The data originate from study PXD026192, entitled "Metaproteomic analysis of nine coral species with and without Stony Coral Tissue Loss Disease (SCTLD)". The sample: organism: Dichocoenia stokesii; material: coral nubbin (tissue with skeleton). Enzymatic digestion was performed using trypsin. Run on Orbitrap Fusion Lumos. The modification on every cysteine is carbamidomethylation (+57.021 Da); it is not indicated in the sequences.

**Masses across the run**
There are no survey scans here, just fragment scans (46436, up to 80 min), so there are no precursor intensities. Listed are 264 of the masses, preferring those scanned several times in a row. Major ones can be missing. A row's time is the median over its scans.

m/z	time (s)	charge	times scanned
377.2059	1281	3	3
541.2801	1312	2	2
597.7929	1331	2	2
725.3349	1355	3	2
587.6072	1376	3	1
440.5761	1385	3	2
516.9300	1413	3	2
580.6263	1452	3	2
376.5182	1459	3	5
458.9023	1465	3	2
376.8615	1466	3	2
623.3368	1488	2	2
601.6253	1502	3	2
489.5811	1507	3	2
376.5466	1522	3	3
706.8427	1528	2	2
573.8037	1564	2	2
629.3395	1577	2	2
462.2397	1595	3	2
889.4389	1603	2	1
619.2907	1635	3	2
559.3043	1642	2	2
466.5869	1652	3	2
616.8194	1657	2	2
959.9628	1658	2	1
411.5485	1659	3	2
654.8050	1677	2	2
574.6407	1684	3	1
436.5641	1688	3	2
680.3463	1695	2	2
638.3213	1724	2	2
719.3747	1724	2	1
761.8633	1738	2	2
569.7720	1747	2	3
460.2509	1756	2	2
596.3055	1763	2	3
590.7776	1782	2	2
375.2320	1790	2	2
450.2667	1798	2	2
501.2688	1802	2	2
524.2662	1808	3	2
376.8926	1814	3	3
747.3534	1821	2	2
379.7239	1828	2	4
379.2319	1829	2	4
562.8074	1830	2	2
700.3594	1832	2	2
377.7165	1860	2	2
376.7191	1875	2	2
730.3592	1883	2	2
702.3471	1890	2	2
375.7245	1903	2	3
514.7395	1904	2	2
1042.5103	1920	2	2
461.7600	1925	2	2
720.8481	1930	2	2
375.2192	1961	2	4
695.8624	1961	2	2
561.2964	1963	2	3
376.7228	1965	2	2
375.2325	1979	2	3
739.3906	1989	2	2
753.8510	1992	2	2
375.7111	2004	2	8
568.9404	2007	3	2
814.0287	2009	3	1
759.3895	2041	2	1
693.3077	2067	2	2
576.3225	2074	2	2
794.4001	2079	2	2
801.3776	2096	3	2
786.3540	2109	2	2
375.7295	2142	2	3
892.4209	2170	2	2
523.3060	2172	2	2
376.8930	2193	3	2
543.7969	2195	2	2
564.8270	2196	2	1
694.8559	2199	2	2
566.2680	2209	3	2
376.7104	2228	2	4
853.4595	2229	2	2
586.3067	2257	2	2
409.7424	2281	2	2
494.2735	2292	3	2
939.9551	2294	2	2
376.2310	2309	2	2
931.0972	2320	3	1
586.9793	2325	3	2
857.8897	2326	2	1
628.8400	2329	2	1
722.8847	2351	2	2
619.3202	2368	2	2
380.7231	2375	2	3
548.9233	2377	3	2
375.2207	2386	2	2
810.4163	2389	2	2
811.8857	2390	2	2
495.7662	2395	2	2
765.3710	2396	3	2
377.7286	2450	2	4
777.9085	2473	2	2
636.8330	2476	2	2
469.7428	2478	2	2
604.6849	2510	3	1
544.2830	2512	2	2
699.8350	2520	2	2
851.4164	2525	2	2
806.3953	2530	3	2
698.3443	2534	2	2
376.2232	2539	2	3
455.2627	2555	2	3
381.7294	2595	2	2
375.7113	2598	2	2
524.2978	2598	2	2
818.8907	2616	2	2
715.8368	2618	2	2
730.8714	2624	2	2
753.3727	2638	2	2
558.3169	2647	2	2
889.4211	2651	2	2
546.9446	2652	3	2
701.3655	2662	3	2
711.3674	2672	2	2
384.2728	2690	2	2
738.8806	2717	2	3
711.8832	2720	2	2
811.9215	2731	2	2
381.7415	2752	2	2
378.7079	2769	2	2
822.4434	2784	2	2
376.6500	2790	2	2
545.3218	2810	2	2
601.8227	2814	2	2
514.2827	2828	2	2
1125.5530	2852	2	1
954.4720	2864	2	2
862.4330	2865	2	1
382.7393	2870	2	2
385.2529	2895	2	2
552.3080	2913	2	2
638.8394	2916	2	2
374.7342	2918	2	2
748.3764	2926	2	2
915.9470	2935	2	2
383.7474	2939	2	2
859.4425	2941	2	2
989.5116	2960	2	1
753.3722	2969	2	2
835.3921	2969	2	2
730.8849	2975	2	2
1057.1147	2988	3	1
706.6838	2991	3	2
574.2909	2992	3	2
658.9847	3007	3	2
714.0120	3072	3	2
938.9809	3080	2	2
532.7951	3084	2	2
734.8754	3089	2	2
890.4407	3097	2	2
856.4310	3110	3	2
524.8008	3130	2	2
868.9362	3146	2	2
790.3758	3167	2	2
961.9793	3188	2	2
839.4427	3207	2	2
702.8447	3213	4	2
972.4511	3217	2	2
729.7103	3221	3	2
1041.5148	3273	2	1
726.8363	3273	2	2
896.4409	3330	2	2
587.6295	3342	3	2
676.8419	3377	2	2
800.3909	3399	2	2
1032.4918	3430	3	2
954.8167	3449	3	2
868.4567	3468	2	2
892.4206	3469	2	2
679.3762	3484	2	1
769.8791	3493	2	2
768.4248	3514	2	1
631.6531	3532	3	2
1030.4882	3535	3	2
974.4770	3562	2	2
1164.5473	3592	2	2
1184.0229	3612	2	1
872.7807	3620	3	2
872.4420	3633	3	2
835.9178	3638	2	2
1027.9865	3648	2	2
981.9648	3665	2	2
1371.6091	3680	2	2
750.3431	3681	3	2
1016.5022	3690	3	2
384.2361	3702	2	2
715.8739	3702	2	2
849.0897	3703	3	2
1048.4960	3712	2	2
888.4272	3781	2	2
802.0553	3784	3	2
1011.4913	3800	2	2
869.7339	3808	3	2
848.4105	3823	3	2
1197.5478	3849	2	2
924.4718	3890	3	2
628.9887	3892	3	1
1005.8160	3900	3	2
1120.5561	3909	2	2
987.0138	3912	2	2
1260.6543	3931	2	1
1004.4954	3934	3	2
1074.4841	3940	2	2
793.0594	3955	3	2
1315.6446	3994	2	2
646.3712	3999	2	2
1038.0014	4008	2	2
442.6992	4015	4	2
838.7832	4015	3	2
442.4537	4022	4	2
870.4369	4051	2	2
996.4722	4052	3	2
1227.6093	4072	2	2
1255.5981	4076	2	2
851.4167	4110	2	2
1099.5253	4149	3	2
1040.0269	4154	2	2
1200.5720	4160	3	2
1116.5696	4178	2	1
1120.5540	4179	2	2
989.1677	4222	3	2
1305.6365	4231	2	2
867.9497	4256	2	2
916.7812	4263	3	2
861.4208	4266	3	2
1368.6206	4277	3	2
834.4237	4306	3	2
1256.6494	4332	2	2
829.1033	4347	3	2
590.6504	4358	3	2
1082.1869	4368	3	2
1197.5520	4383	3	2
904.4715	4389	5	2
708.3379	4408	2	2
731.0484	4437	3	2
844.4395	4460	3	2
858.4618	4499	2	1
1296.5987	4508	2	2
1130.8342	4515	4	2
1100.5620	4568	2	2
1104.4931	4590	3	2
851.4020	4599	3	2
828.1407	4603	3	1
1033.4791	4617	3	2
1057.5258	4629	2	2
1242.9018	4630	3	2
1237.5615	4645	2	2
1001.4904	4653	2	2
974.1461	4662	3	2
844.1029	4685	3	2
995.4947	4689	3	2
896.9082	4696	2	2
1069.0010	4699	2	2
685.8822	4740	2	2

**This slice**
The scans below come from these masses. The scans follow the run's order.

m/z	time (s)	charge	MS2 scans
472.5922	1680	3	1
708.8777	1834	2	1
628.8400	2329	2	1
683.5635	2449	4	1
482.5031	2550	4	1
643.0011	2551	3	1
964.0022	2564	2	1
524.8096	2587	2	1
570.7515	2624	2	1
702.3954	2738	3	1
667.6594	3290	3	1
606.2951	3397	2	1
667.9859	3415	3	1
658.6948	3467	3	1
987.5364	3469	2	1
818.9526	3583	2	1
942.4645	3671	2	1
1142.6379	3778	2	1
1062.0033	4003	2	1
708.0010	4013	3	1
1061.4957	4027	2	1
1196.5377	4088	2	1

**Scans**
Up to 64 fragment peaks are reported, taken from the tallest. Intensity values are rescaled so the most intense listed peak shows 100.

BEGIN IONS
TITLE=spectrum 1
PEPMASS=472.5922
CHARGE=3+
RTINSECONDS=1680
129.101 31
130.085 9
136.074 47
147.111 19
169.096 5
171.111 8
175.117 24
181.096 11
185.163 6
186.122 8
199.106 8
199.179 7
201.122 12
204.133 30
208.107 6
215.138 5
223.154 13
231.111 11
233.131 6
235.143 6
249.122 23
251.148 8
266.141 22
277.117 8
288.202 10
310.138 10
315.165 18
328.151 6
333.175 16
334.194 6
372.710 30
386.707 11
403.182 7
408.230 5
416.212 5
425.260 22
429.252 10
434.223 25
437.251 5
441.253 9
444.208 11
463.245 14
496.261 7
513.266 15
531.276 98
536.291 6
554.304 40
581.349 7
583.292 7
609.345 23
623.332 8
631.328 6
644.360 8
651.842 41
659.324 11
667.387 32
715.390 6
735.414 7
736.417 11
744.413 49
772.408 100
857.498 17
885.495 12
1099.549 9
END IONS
Peptide: LGNRPAYLPTEGK
Probability: 99%
Assigned peaks:
- 147.111: y1
- 204.133: y2
- 333.175: y3
- 434.223: y4
- 531.276: y5
- 266.141: y5 2+
- 644.360: y6
- 623.332: y11 2+
- 651.842: y12 2+
- 171.111: b2
- 441.253: b4
- 609.345: b6
- 772.408: b7
- 386.707: b7 2+
- 885.495: b8
- 129.101: y1-H2O
- 130.085: y1-NH3
- 186.122: y2-H2O
- 315.165: y3-H2O
- 416.212: y4-H2O
- 513.266: y5-H2O
- 581.349: a6
- 744.413: a7
- 857.498: a8
- 169.096: int. PA
- 181.096: int. PT-H2O
- 199.106: int. PT
- 310.138: int. PTE-H2O
- 328.151: int. PTE
- 136.074: Imm-Y

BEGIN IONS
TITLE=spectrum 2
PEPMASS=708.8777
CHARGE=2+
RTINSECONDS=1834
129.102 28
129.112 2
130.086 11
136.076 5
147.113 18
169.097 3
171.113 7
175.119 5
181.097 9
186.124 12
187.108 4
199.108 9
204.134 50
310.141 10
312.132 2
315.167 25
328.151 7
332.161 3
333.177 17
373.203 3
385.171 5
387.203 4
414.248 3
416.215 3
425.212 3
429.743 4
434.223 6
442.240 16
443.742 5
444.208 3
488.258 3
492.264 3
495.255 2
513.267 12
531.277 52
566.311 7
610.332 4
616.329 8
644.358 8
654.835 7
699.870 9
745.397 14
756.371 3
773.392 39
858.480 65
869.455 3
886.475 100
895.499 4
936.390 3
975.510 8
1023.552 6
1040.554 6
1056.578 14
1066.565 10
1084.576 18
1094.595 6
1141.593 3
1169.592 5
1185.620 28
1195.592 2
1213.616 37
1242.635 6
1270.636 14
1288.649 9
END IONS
Against scan 1, the neutral mass is about 0.99 Da heavier. Recurring here: scan 1's b2, y1, y2, y3, y4, y5 and y6. Shifted by that mass, divided by the ion's charge: that scan's b4 to 442.240, b6 to 610.332, b7 to 773.392, b7 2+ to 387.203, b8 to 886.475.
Peptide: LGN[Deamidated]RPAYLPTEGK
Probability: 98%
Assigned peaks:
- 147.113: y1
- 204.134: y2
- 333.177: y3
- 434.223: y4
- 531.277: y5
- 644.358: y6
- 975.510: y9
- 488.258: y9 2+
- 566.311: y10 2+
- 171.113: b2
- 442.240: b4
- 610.332: b6
- 773.392: b7
- 387.203: b7 2+
- 886.475: b8
- 443.742: b8 2+
- 492.264: b9 2+
- 1084.576: b10
- 1213.616: b11
- 1270.636: b12
- 129.102: y1-H2O
- 130.086: y1-NH3
- 186.124: y2-H2O
- 187.108: y2-NH3
- 315.167: y3-H2O
- 416.215: y4-H2O
- 513.267: y5-H2O
- 425.212: b4-NH3
- 756.371: b7-NH3
- 869.455: b8-NH3
- 1066.565: b10-H2O
- 414.248: a4
- 745.397: a7
- 858.480: a8
- 1056.578: a10
- 1185.620: a11
- 699.870: parent-H2O 2+
- 169.097: int. PA
- 181.097: int. PT-H2O
- 199.108: int. PT
- 310.141: int. PTE-H2O
- 328.151: int. PTE
- 332.161: int. PAY
- 385.171: int. PTEG
- 129.112: Imm-R
- 136.076: Imm-Y

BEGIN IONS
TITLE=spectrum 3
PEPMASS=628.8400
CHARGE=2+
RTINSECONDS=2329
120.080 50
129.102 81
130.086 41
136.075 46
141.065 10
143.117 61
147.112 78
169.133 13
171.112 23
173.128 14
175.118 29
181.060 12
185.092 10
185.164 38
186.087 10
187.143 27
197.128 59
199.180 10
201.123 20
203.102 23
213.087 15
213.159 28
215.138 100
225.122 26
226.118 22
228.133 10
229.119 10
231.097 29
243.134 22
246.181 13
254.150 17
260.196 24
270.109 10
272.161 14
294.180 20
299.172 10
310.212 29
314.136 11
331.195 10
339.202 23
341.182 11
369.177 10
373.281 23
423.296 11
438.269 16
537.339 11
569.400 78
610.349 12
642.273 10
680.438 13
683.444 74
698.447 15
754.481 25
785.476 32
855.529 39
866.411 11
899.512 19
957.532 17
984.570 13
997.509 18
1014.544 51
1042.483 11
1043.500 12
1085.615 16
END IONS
Peptide: ELDNSEPVLIK
Probability: 99%
Assigned peaks:
- 147.112: y1
- 260.196: y2
- 373.281: y3
- 569.400: y5
- 698.447: y6
- 785.476: y7
- 899.512: y8
- 1014.544: y9
- 243.134: b2
- 129.102: y1-H2O
- 130.086: y1-NH3
- 680.438: y6-H2O
- 997.509: y9-NH3
- 225.122: b2-H2O
- 215.138: a2
- 310.212: int. PVL
- 314.136: int. SEP
- 423.296: int. PVLI

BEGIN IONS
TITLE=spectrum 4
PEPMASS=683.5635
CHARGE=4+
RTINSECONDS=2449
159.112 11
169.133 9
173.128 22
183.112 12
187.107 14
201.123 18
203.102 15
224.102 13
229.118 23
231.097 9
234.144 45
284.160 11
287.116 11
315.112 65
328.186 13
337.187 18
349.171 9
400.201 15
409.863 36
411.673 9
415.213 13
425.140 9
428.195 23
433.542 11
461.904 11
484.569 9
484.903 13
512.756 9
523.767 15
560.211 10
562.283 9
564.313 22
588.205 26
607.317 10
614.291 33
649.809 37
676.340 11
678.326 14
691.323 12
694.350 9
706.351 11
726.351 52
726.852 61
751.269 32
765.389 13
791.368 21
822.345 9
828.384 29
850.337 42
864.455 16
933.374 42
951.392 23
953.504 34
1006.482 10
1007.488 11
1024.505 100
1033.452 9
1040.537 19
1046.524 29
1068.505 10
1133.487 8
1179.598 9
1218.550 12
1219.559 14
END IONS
Peptide: DLAARNCM[Oxidation]LAEDMTVCVADFGLSR
Probability: 75%
Alternatives: DLAARNCMLAEDM[Oxidation]TVCVADFGLSR (15%)
These differ only in where the modification sits.
Assigned peaks (first sequence):
- 694.350: y6
- 765.389: y7
- 864.455: y8
- 562.283: y10 2+
- 678.326: y12 2+
- 229.118: b2
- 676.340: y6-H2O
- 1006.482: y9-H2O
- 791.368: y14-H2O 2+
- 201.123: a2
- 1007.488: y9-H2O isotope

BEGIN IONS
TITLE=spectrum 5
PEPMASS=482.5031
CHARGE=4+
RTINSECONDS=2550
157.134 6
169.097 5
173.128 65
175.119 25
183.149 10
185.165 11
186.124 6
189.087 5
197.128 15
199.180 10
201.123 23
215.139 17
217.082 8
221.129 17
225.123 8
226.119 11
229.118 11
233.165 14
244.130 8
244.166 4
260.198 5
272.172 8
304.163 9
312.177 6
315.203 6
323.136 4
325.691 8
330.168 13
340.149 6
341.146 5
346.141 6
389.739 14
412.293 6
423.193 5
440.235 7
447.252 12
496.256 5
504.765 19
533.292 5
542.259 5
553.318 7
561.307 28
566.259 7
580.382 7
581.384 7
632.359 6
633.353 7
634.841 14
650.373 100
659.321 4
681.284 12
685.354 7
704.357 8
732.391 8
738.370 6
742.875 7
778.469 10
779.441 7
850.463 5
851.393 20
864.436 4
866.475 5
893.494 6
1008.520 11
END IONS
Peptide: TVELDTFLN[Deamidated]DKPIQHR
Probability: 99%
Assigned peaks:
- 175.119: y1
- 312.177: y2
- 440.235: y3
- 553.318: y4
- 650.373: y5
- 325.691: y5 2+
- 778.469: y6
- 389.739: y6 2+
- 893.494: y7
- 447.252: y7 2+
- 1008.520: y8
- 504.765: y8 2+
- 561.307: y9 2+
- 634.841: y10 2+
- 742.875: y12 2+
- 201.123: b2
- 330.168: b3
- 659.321: b6
- 633.353: y5-NH3
- 496.256: y8-NH3 2+
- 173.128: a2
- 189.087: int. DT-CO
- 217.082: int. DT
- 229.118: int. VE
- 244.130: int. DK

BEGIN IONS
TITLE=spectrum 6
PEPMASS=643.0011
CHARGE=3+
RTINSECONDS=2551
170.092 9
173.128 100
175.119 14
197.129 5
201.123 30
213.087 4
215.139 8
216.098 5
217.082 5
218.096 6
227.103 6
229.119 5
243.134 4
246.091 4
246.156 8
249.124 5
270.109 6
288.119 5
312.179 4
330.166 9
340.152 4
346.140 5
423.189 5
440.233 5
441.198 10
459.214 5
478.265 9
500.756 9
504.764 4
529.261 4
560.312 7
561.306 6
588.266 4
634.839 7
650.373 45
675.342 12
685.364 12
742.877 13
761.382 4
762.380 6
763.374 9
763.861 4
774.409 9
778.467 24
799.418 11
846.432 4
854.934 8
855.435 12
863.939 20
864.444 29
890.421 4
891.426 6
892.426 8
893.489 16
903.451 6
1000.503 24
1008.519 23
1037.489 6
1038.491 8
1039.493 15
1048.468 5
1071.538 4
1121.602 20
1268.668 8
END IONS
Same neutral mass as scan 5, at another charge and at about the same time. Shared peaks include that scan's y5, y6, y7, y8, y8 2+, y9 2+, y10 2+ and y12 2+.
Peptide: TVELDTFLN[Deamidated]DKPIQHR
Probability: 99%
Assigned peaks:
- 175.119: y1
- 312.179: y2
- 440.233: y3
- 650.373: y5
- 778.467: y6
- 893.489: y7
- 1008.519: y8
- 504.764: y8 2+
- 1121.602: y9
- 561.306: y9 2+
- 1268.668: y10
- 634.839: y10 2+
- 685.364: y11 2+
- 742.877: y12 2+
- 799.418: y13 2+
- 863.939: y14 2+
- 201.123: b2
- 330.166: b3
- 854.934: y14-H2O 2+
- 855.435: y14-NH3 2+
- 173.128: a2
- 215.139: int. EL-CO
- 217.082: int. DT
- 229.119: int. VE
- 243.134: int. EL
- 249.124: int. TF
- 864.444: y14 2+ isotope

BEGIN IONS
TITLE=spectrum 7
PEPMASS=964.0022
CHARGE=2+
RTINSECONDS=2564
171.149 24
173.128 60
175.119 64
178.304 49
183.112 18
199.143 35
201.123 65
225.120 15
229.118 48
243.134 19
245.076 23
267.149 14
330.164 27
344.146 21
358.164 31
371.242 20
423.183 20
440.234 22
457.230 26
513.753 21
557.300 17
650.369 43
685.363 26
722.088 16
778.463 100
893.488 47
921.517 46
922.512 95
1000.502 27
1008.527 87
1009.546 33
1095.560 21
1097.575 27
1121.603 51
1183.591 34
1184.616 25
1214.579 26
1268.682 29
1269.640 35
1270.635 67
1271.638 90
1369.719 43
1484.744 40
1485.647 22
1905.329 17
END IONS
Same neutral mass as scan 5, in a different charge state and at about the same time. Shared peaks include that scan's b2, b3, y1, y3, y5, y6, y7 and y8.
Peptide: TVELDTFLN[Deamidated]DKPIQHR
Probability: 99%
Assigned peaks:
- 175.119: y1
- 440.234: y3
- 650.369: y5
- 778.463: y6
- 893.488: y7
- 1008.527: y8
- 1121.603: y9
- 1268.682: y10
- 1369.719: y11
- 685.363: y11 2+
- 1484.744: y12
- 201.123: b2
- 330.164: b3
- 183.112: b2-H2O
- 173.128: a2
- 225.120: int. EL-H2O
- 229.118: int. VE
- 243.134: int. EL
- 344.146: int. LN[Deamidated]D
- 457.230: int. VELD

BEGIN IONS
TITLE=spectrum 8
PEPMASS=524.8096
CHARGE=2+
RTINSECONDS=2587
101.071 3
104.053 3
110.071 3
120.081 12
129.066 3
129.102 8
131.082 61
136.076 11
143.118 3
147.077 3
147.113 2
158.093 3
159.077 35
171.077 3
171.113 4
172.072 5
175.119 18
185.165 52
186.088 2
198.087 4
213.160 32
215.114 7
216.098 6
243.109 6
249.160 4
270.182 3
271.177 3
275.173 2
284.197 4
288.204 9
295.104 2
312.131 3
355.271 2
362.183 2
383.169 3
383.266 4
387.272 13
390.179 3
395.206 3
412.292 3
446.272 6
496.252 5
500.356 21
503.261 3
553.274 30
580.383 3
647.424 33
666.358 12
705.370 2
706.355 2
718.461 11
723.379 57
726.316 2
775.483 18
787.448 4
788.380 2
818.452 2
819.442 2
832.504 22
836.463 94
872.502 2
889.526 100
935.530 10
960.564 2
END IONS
Peptide: IVLGLGTYGR
Probability: 99%
Assigned peaks:
- 175.119: y1
- 395.206: y3
- 496.252: y4
- 553.274: y5
- 666.358: y6
- 723.379: y7
- 836.463: y8
- 935.530: y9
- 213.160: b2
- 383.266: b4
- 158.093: y1-NH3
- 215.114: y2-NH3
- 705.370: y7-H2O
- 706.355: y7-NH3
- 818.452: y8-H2O
- 819.442: y8-NH3
- 185.165: a2
- 355.271: a4
- 143.118: int. LG-CO
- 171.113: int. LG
- 270.182: int. VLG
- 284.197: int. LGL
- 136.076: Imm-Y
Likely co-fragmented peptide: SAGGGAFLVLR, 2+, precursor 524.30. Ions: b2 159.077, b3 216.098, y2 288.204, y3 387.272, y4 500.356, y5 647.424, y6 718.461, y7 775.483, y8 832.504, y9 889.526, y10 960.564

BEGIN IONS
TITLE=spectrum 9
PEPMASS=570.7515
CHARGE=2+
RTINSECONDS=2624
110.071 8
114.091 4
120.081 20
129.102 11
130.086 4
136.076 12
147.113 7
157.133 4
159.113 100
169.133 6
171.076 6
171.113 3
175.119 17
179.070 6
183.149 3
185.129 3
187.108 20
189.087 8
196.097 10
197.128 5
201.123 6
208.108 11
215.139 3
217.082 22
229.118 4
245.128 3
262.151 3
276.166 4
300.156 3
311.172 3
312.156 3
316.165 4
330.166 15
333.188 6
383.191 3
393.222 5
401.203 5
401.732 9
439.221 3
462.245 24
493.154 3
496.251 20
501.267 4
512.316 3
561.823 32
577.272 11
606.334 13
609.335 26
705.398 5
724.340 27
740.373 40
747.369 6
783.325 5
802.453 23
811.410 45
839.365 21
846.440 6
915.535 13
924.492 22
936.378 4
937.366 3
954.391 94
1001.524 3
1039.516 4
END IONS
Peptide: SVDDFDWTR
Probability: 99%
Assigned peaks:
- 175.119: y1
- 276.166: y2
- 462.245: y3
- 577.272: y4
- 724.340: y5
- 839.365: y6
- 954.391: y7
- 187.108: b2
- 936.378: y7-H2O
- 937.366: y7-NH3
- 159.113: a2
- 493.154: int. DDFD
- 120.081: Imm-F
Likely co-fragmented peptide: TDLAMLYASR, 2+, precursor 570.79. Ions: b2 217.082, y2 262.151, b3 330.166, y3 333.188, b4 401.203, y4 496.251, y5 609.335, y6 740.373, y7 811.410, y8 924.492, y9 1039.516

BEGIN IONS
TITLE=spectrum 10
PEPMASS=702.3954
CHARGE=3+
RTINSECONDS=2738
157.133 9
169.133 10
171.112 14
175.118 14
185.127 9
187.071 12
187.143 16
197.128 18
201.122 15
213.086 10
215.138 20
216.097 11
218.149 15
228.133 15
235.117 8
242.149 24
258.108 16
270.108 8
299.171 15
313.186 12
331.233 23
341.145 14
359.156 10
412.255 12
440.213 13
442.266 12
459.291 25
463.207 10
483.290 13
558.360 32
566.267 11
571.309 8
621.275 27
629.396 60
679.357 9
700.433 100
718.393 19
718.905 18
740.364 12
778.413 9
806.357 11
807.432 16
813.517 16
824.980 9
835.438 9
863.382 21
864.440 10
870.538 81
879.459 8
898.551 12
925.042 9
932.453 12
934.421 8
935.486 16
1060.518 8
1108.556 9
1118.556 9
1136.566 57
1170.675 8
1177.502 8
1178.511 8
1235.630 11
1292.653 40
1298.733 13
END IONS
Peptide: unassigned

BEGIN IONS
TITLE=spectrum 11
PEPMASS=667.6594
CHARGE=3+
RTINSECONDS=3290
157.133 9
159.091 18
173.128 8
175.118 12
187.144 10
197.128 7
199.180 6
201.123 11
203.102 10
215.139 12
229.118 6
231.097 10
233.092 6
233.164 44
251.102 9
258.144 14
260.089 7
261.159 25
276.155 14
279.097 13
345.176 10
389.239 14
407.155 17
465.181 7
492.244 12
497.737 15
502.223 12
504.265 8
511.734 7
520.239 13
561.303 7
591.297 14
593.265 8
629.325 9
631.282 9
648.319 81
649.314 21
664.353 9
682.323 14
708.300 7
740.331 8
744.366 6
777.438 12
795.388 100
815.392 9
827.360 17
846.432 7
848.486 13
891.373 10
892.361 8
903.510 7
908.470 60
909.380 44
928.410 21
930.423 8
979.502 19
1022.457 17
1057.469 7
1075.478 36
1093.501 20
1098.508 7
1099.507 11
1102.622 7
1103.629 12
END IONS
Peptide: YDWKDSNLALFGSDIEK
Probability: 75%
Alternatives: YDWKDSNLALFGSDLEK (20%)
Leucine and isoleucine cannot be told apart here.
Assigned peaks (first sequence):
- 276.155: y2
- 389.239: y3
- 504.265: y4
- 591.297: y5
- 648.319: y6
- 795.388: y7
- 908.470: y8
- 979.502: y9
- 279.097: b2
- 465.181: b3
- 708.300: b5
- 909.380: b7
- 1022.457: b8
- 511.734: b8 2+
- 1093.501: b9
- 258.144: y2-H2O
- 1075.478: b9-H2O
- 251.102: a2
- 201.123: int. DI-CO
- 229.118: int. DI
- 233.164: int. LF-CO
- 260.089: int. GSD
- 261.159: int. LF
- 407.155: int. FGSD
- 159.091: Imm-W

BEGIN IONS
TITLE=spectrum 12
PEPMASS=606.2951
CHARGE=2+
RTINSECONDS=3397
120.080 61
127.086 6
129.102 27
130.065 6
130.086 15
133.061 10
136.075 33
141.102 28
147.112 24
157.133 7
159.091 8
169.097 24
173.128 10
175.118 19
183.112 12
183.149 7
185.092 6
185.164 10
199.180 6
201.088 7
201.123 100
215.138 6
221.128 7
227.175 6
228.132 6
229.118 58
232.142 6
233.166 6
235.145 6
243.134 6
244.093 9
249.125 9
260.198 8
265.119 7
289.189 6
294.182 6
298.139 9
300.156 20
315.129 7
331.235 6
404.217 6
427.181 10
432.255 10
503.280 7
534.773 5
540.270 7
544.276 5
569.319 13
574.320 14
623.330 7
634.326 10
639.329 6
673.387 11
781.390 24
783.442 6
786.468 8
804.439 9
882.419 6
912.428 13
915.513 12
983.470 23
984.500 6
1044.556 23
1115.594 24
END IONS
Peptide: DIAMFMVDAAK
Probability: 99%
Assigned peaks:
- 147.112: y1
- 289.189: y3
- 404.217: y4
- 503.280: y5
- 634.326: y6
- 781.390: y7
- 912.428: y8
- 983.470: y9
- 229.118: b2
- 300.156: b3
- 129.102: y1-H2O
- 130.086: y1-NH3
- 540.270: y10-NH3 2+
- 201.123: a2
- 120.080: Imm-F

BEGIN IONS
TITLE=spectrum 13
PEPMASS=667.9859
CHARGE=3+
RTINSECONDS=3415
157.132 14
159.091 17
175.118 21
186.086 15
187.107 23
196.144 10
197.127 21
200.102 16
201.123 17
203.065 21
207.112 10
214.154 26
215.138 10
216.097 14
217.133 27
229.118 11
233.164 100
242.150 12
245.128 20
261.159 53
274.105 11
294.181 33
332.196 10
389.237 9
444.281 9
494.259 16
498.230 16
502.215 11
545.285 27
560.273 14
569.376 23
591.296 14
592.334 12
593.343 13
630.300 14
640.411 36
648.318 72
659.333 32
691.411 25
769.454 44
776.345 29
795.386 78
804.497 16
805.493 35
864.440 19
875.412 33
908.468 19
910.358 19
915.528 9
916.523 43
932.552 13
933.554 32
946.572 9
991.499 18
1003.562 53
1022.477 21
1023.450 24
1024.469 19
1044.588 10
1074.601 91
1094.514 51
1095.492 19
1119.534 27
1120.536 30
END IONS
Peptide: YDWKDSN[Deamidated]LALFGSDLEK
Probability: 45%
Alternatives: YDWKDSN[Deamidated]LALFGSDIEK (45%)
Leucine and isoleucine cannot be told apart here.
Assigned peaks (first sequence):
- 389.237: y3
- 591.296: y5
- 648.318: y6
- 795.386: y7
- 908.468: y8
- 910.358: b7
- 332.196: int. ALF
- 159.091: Imm-W

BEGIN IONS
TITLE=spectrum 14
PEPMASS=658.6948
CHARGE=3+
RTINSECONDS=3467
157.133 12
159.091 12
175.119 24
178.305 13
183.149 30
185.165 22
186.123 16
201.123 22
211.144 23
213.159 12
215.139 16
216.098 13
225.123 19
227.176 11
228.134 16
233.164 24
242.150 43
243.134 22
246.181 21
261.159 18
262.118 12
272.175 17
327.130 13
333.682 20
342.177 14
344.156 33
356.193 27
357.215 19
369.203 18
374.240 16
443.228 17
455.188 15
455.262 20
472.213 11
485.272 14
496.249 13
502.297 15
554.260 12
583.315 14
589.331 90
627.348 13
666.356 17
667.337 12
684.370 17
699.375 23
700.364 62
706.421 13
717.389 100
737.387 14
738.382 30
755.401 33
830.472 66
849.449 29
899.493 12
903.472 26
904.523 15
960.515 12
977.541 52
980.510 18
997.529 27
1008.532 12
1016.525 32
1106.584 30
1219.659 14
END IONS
Peptide: LQNVQTALEFLQSQQVK
Probability: 99%
Assigned peaks:
- 246.181: y2
- 374.240: y3
- 502.297: y4
- 589.331: y5
- 717.389: y6
- 830.472: y7
- 977.541: y8
- 1106.584: y9
- 1219.659: y10
- 242.150: b2
- 356.193: b3
- 455.262: b4
- 583.315: b5
- 684.370: b6
- 755.401: b7
- 997.529: b9
- 357.215: y3-NH3
- 485.272: y4-NH3
- 699.375: y6-H2O
- 700.364: y6-NH3
- 960.515: y8-NH3
- 225.123: b2-NH3
- 666.356: b6-H2O
- 667.337: b6-NH3
- 737.387: b7-H2O
- 738.382: b7-NH3
- 980.510: b9-NH3
- 215.139: int. LE-CO
- 216.098: int. QS
- 228.134: int. VQ
- 233.164: int. FL-CO
- 243.134: int. LE
- 261.159: int. FL
- 342.177: int. QNV
- 344.156: int. QSQ
- 443.228: int. NVQT
- 472.213: int. QSQQ

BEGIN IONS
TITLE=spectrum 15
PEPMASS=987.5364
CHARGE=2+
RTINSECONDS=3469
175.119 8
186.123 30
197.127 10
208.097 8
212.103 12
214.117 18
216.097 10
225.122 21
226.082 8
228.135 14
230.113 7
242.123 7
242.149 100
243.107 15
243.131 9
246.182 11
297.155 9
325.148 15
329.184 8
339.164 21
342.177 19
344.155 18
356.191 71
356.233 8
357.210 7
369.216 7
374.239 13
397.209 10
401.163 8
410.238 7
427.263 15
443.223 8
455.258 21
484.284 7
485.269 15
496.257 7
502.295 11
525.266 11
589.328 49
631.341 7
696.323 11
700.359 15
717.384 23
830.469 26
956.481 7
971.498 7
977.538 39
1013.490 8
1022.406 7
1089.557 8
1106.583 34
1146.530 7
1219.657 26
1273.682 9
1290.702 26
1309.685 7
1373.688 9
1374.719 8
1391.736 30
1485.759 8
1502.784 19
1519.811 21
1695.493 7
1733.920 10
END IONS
Same neutral mass as scan 14, at another charge and at about the same time. The peaks in common include that scan's y3, y4, y5, y6, y7, y8, y9 and y10.
Peptide: LQNVQTALEFLQSQQVK
Probability: 99%
Assigned peaks:
- 246.182: y2
- 374.239: y3
- 502.295: y4
- 589.328: y5
- 717.384: y6
- 830.469: y7
- 977.538: y8
- 1106.583: y9
- 1219.657: y10
- 1290.702: y11
- 1391.736: y12
- 1519.811: y13
- 242.149: b2
- 356.191: b3
- 455.258: b4
- 357.210: y3-NH3
- 484.284: y4-H2O
- 485.269: y4-NH3
- 700.359: y6-NH3
- 1089.557: y9-NH3
- 1273.682: y11-NH3
- 1374.719: y12-NH3
- 1502.784: y13-NH3
- 225.122: b2-NH3
- 339.164: b3-NH3
- 427.263: a4
- 186.123: int. NV-CO
- 212.103: int. QT-H2O
- 214.117: int. NV
- 216.097: int. QS
- 228.135: int. VQ
- 230.113: int. QT
- 243.107: int. QN
- 243.131: int. LE
- 342.177: int. QNV
- 344.155: int. QSQ
- 443.223: int. NVQT

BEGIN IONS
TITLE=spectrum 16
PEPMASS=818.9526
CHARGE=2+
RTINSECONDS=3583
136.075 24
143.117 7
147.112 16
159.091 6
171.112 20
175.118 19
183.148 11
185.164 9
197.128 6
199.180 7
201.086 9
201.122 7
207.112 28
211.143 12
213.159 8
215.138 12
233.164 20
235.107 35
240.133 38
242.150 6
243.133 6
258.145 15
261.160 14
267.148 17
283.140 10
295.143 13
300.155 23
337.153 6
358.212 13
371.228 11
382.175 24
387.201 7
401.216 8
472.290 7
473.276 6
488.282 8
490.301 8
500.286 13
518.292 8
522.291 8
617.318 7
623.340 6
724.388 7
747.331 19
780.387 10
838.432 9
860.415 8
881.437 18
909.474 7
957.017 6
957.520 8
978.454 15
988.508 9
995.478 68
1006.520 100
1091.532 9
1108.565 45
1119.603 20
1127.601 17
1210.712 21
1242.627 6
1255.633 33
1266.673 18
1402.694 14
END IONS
Peptide: GTVLFIPANTTFDLK
Probability: 99%
Assigned peaks:
- 147.112: y1
- 522.291: y4
- 623.340: y5
- 724.388: y6
- 838.432: y7
- 909.474: y8
- 1006.520: y9
- 1119.603: y10
- 1266.673: y11
- 258.145: b3
- 371.228: b4
- 518.292: b5
- 988.508: y9-H2O
- 240.133: b3-H2O
- 500.286: b5-H2O
- 490.301: a5
- 283.140: int. PAN
- 358.212: int. FIP

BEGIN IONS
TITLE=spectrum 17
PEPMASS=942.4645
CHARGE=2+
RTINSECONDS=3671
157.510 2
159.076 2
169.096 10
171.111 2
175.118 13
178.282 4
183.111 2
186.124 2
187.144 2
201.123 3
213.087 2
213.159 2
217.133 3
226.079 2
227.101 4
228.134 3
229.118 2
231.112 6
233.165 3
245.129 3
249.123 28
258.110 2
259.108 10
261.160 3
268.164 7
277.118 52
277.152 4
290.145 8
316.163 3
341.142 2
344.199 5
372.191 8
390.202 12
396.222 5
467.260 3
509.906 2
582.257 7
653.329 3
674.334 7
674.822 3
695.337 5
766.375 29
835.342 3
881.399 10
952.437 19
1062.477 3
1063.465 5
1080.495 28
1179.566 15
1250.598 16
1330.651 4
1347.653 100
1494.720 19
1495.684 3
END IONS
Peptide: EFIFPAVQAN[Deamidated]AIYEDR
Probability: 99%
Assigned peaks:
- 175.118: y1
- 290.145: y2
- 582.257: y4
- 695.337: y5
- 766.375: y6
- 881.399: y7
- 952.437: y8
- 1080.495: y9
- 1179.566: y10
- 1250.598: y11
- 1347.653: y12
- 674.334: y12 2+
- 1494.720: y13
- 277.118: b2
- 390.202: b3
- 1062.477: y9-H2O
- 1063.465: y9-NH3
- 259.108: b2-H2O
- 372.191: b3-H2O
- 249.123: a2
- 169.096: int. PA
- 171.111: int. AV
- 217.133: int. FP-CO
- 228.134: int. VQ
- 233.165: int. FI-CO
- 245.129: int. FP
- 258.110: int. AN[Deamidated]A
- 261.160: int. FI
- 268.164: int. PAV
- 277.152: int. IY
- 316.163: int. FPA
- 396.222: int. PAVQ
- 467.260: int. PAVQA

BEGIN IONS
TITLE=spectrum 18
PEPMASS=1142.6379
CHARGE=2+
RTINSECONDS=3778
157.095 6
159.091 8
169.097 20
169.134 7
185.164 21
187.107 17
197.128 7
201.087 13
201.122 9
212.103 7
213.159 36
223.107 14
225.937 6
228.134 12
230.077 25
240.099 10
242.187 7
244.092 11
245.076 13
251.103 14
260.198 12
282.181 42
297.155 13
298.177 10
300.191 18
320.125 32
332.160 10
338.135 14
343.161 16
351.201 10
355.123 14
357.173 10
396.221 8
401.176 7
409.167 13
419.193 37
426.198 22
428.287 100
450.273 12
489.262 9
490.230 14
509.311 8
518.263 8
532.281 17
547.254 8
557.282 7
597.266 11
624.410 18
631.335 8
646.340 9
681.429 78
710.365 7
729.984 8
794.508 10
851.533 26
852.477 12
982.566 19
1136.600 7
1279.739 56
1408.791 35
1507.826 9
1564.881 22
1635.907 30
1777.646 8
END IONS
Peptide: IVSYAVSGVEPSIMGIGPVPAIK
Probability: 99%
Assigned peaks:
- 260.198: y2
- 428.287: y4
- 624.410: y6
- 681.429: y7
- 794.508: y8
- 851.533: y9
- 982.566: y10
- 1279.739: y13
- 1408.791: y14
- 1507.826: y15
- 1564.881: y16
- 213.159: b2
- 300.191: b3
- 242.187: y2-H2O
- 282.181: b3-H2O
- 185.164: a2
- 157.095: int. GV
- 169.097: int. PA
- 169.134: int. PV-CO
- 187.107: int. VS
- 197.128: int. PV
- 201.122: int. SI
- 223.107: int. SY-CO
- 228.134: int. GIG
- 251.103: int. SY
- 298.177: int. PSI
- 351.201: int. GPVP

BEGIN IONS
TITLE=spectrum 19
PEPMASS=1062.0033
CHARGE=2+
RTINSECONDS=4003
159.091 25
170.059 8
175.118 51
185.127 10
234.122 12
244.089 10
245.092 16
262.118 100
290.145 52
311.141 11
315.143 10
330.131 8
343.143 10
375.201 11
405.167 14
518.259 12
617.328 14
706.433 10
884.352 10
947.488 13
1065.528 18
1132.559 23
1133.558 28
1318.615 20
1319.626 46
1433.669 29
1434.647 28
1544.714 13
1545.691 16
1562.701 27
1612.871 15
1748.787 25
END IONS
Peptide: FNIWQDGEWTEVVIDDR isolated at M+1
Probability: 80%
Alternatives: FNIWQ[Deamidated]DGEWTEVVIDDR (20%)
Deamidation and a 13C precursor both add about 1 Da.
Assigned peaks (first sequence):
- 175.118: y1
- 290.145: y2
- 405.167: y3
- 518.259: y4
- 617.328: y5
- 1132.559: y9
- 1318.615: y11
- 1433.669: y12
- 262.118: b2
- 375.201: b3
- 1544.714: y13-NH3
- 245.092: b2-NH3
- 234.122: a2
- 315.143: int. WQ
- 159.091: Imm-W
- 1133.558: y9 isotope
- 1319.626: y11 isotope

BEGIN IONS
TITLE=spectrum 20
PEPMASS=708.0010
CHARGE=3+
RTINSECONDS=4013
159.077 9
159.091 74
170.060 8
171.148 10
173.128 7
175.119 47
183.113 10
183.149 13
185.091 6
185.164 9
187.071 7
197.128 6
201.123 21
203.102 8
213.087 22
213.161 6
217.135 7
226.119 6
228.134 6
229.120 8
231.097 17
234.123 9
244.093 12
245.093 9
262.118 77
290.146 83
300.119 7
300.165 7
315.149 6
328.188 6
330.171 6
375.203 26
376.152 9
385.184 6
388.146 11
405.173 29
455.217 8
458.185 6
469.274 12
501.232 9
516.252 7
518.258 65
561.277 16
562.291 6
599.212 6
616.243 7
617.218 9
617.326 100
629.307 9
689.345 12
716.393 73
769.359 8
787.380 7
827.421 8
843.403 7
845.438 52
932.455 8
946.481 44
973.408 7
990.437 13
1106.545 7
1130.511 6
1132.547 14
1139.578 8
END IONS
Peptide: FNIWQDGEWTEVVIDDR
Probability: 99%
Assigned peaks:
- 175.119: y1
- 290.146: y2
- 405.173: y3
- 518.258: y4
- 617.326: y5
- 716.393: y6
- 845.438: y7
- 946.481: y8
- 262.118: b2
- 375.203: b3
- 561.277: b4
- 689.345: b5
- 990.437: b8
- 388.146: y3-NH3
- 501.232: y4-NH3
- 827.421: y7-H2O
- 245.093: b2-NH3
- 973.408: b8-NH3
- 234.123: a2
- 159.077: int. GE-CO
- 185.164: int. VI-CO
- 187.071: int. GE
- 201.123: int. EV-CO
- 203.102: int. TE-CO
- 213.087: int. TE-H2O
- 213.161: int. VI
- 228.134: int. NI
- 229.120: int. EV
- 231.097: int. TE
- 244.093: int. QD
- 328.188: int. EVV
- 159.091: Imm-W

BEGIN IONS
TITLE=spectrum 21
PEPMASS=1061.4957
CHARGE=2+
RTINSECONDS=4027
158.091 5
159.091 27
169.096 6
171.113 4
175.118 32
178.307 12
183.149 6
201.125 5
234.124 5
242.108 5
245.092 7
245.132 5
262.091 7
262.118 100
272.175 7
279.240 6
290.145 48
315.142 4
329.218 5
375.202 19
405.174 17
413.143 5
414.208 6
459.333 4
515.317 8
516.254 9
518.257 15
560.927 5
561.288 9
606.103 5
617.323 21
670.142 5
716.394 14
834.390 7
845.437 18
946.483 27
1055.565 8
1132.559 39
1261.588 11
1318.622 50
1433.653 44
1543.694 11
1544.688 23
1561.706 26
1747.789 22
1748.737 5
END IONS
Same neutral mass as scan 20, at another charge and at about the same time. Recurring here: scan 20's y1, y2, y3, y4, y5, y6, y7 and y8.
Peptide: FNIWQDGEWTEVVIDDR
Probability: 99%
Assigned peaks:
- 175.118: y1
- 290.145: y2
- 405.174: y3
- 518.257: y4
- 617.323: y5
- 716.394: y6
- 845.437: y7
- 946.483: y8
- 1132.559: y9
- 1318.622: y11
- 1433.653: y12
- 1561.706: y13
- 1747.789: y14
- 262.118: b2
- 375.202: b3
- 561.288: b4
- 158.091: y1-NH3
- 1543.694: y13-H2O
- 1544.688: y13-NH3
- 245.092: b2-NH3
- 234.124: a2
- 315.142: int. WQ
- 159.091: Imm-W

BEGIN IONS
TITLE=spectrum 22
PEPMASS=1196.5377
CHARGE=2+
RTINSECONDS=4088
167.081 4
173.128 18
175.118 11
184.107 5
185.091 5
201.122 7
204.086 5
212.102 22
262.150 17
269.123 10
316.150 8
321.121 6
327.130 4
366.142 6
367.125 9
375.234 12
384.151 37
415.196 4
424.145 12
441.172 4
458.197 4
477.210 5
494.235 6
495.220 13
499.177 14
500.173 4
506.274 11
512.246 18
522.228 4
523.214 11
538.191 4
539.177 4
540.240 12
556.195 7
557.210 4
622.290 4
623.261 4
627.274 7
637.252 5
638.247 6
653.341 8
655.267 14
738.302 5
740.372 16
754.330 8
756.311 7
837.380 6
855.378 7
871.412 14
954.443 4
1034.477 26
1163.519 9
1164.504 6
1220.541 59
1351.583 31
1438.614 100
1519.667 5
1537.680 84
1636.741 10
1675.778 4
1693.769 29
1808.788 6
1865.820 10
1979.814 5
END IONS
Peptide: TVDPNGDGVVSMGEYMSFMISR
Probability: 90%
Alternatives: TVDPNGDGVVSMGEYM[Oxidation]AFMISR (10%)
The fragments do not clearly separate these candidates.
Assigned peaks (first sequence):
- 175.118: y1
- 262.150: y2
- 375.234: y3
- 506.274: y4
- 653.341: y5
- 740.372: y6
- 871.412: y7
- 1034.477: y8
- 1163.519: y9
- 1220.541: y10
- 1351.583: y11
- 1438.614: y12
- 1537.680: y13
- 1636.741: y14
- 1693.769: y15
- 1808.788: y16
- 1865.820: y17
- 201.122: b2
- 316.150: b3
- 756.311: b8
- 855.378: b9
- 954.443: b10
- 1519.667: y13-H2O
- 738.302: b8-H2O
- 173.128: a2
- 184.107: int. PN-CO
- 212.102: int. PN
- 269.123: int. PNG
- 327.130: int. DPN
- 384.151: int. DPNG
- 441.172: int. PNGDG
- 540.240: int. PNGDGV

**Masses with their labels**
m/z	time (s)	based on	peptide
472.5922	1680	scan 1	LGNRPAYLPTEGK
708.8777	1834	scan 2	LGN[Deamidated]RPAYLPTEGK
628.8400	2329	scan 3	ELDNSEPVLIK
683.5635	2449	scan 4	DLAARNCM[Oxidation]LAEDMTVCVADFGLSR (site uncertain)
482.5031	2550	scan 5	TVELDTFLN[Deamidated]DKPIQHR
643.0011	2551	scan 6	TVELDTFLN[Deamidated]DKPIQHR
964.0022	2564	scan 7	TVELDTFLN[Deamidated]DKPIQHR
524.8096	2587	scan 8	IVLGLGTYGR
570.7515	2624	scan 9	SVDDFDWTR
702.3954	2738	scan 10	unassigned
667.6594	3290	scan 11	YDWKDSNLALFGSDIEK (I or L uncertain)
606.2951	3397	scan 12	DIAMFMVDAAK
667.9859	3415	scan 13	YDWKDSN[Deamidated]LALFGSDLEK (I or L uncertain)
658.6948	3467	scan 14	LQNVQTALEFLQSQQVK
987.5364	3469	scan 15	LQNVQTALEFLQSQQVK
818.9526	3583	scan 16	GTVLFIPANTTFDLK
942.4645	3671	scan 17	EFIFPAVQAN[Deamidated]AIYEDR
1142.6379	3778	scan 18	IVSYAVSGVEPSIMGIGPVPAIK
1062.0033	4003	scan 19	FNIWQDGEWTEVVIDDR isolated at M+1 (uncertain)
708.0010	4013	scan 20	FNIWQDGEWTEVVIDDR
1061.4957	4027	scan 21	FNIWQDGEWTEVVIDDR
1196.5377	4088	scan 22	TVDPNGDGVVSMGEYMSFMISR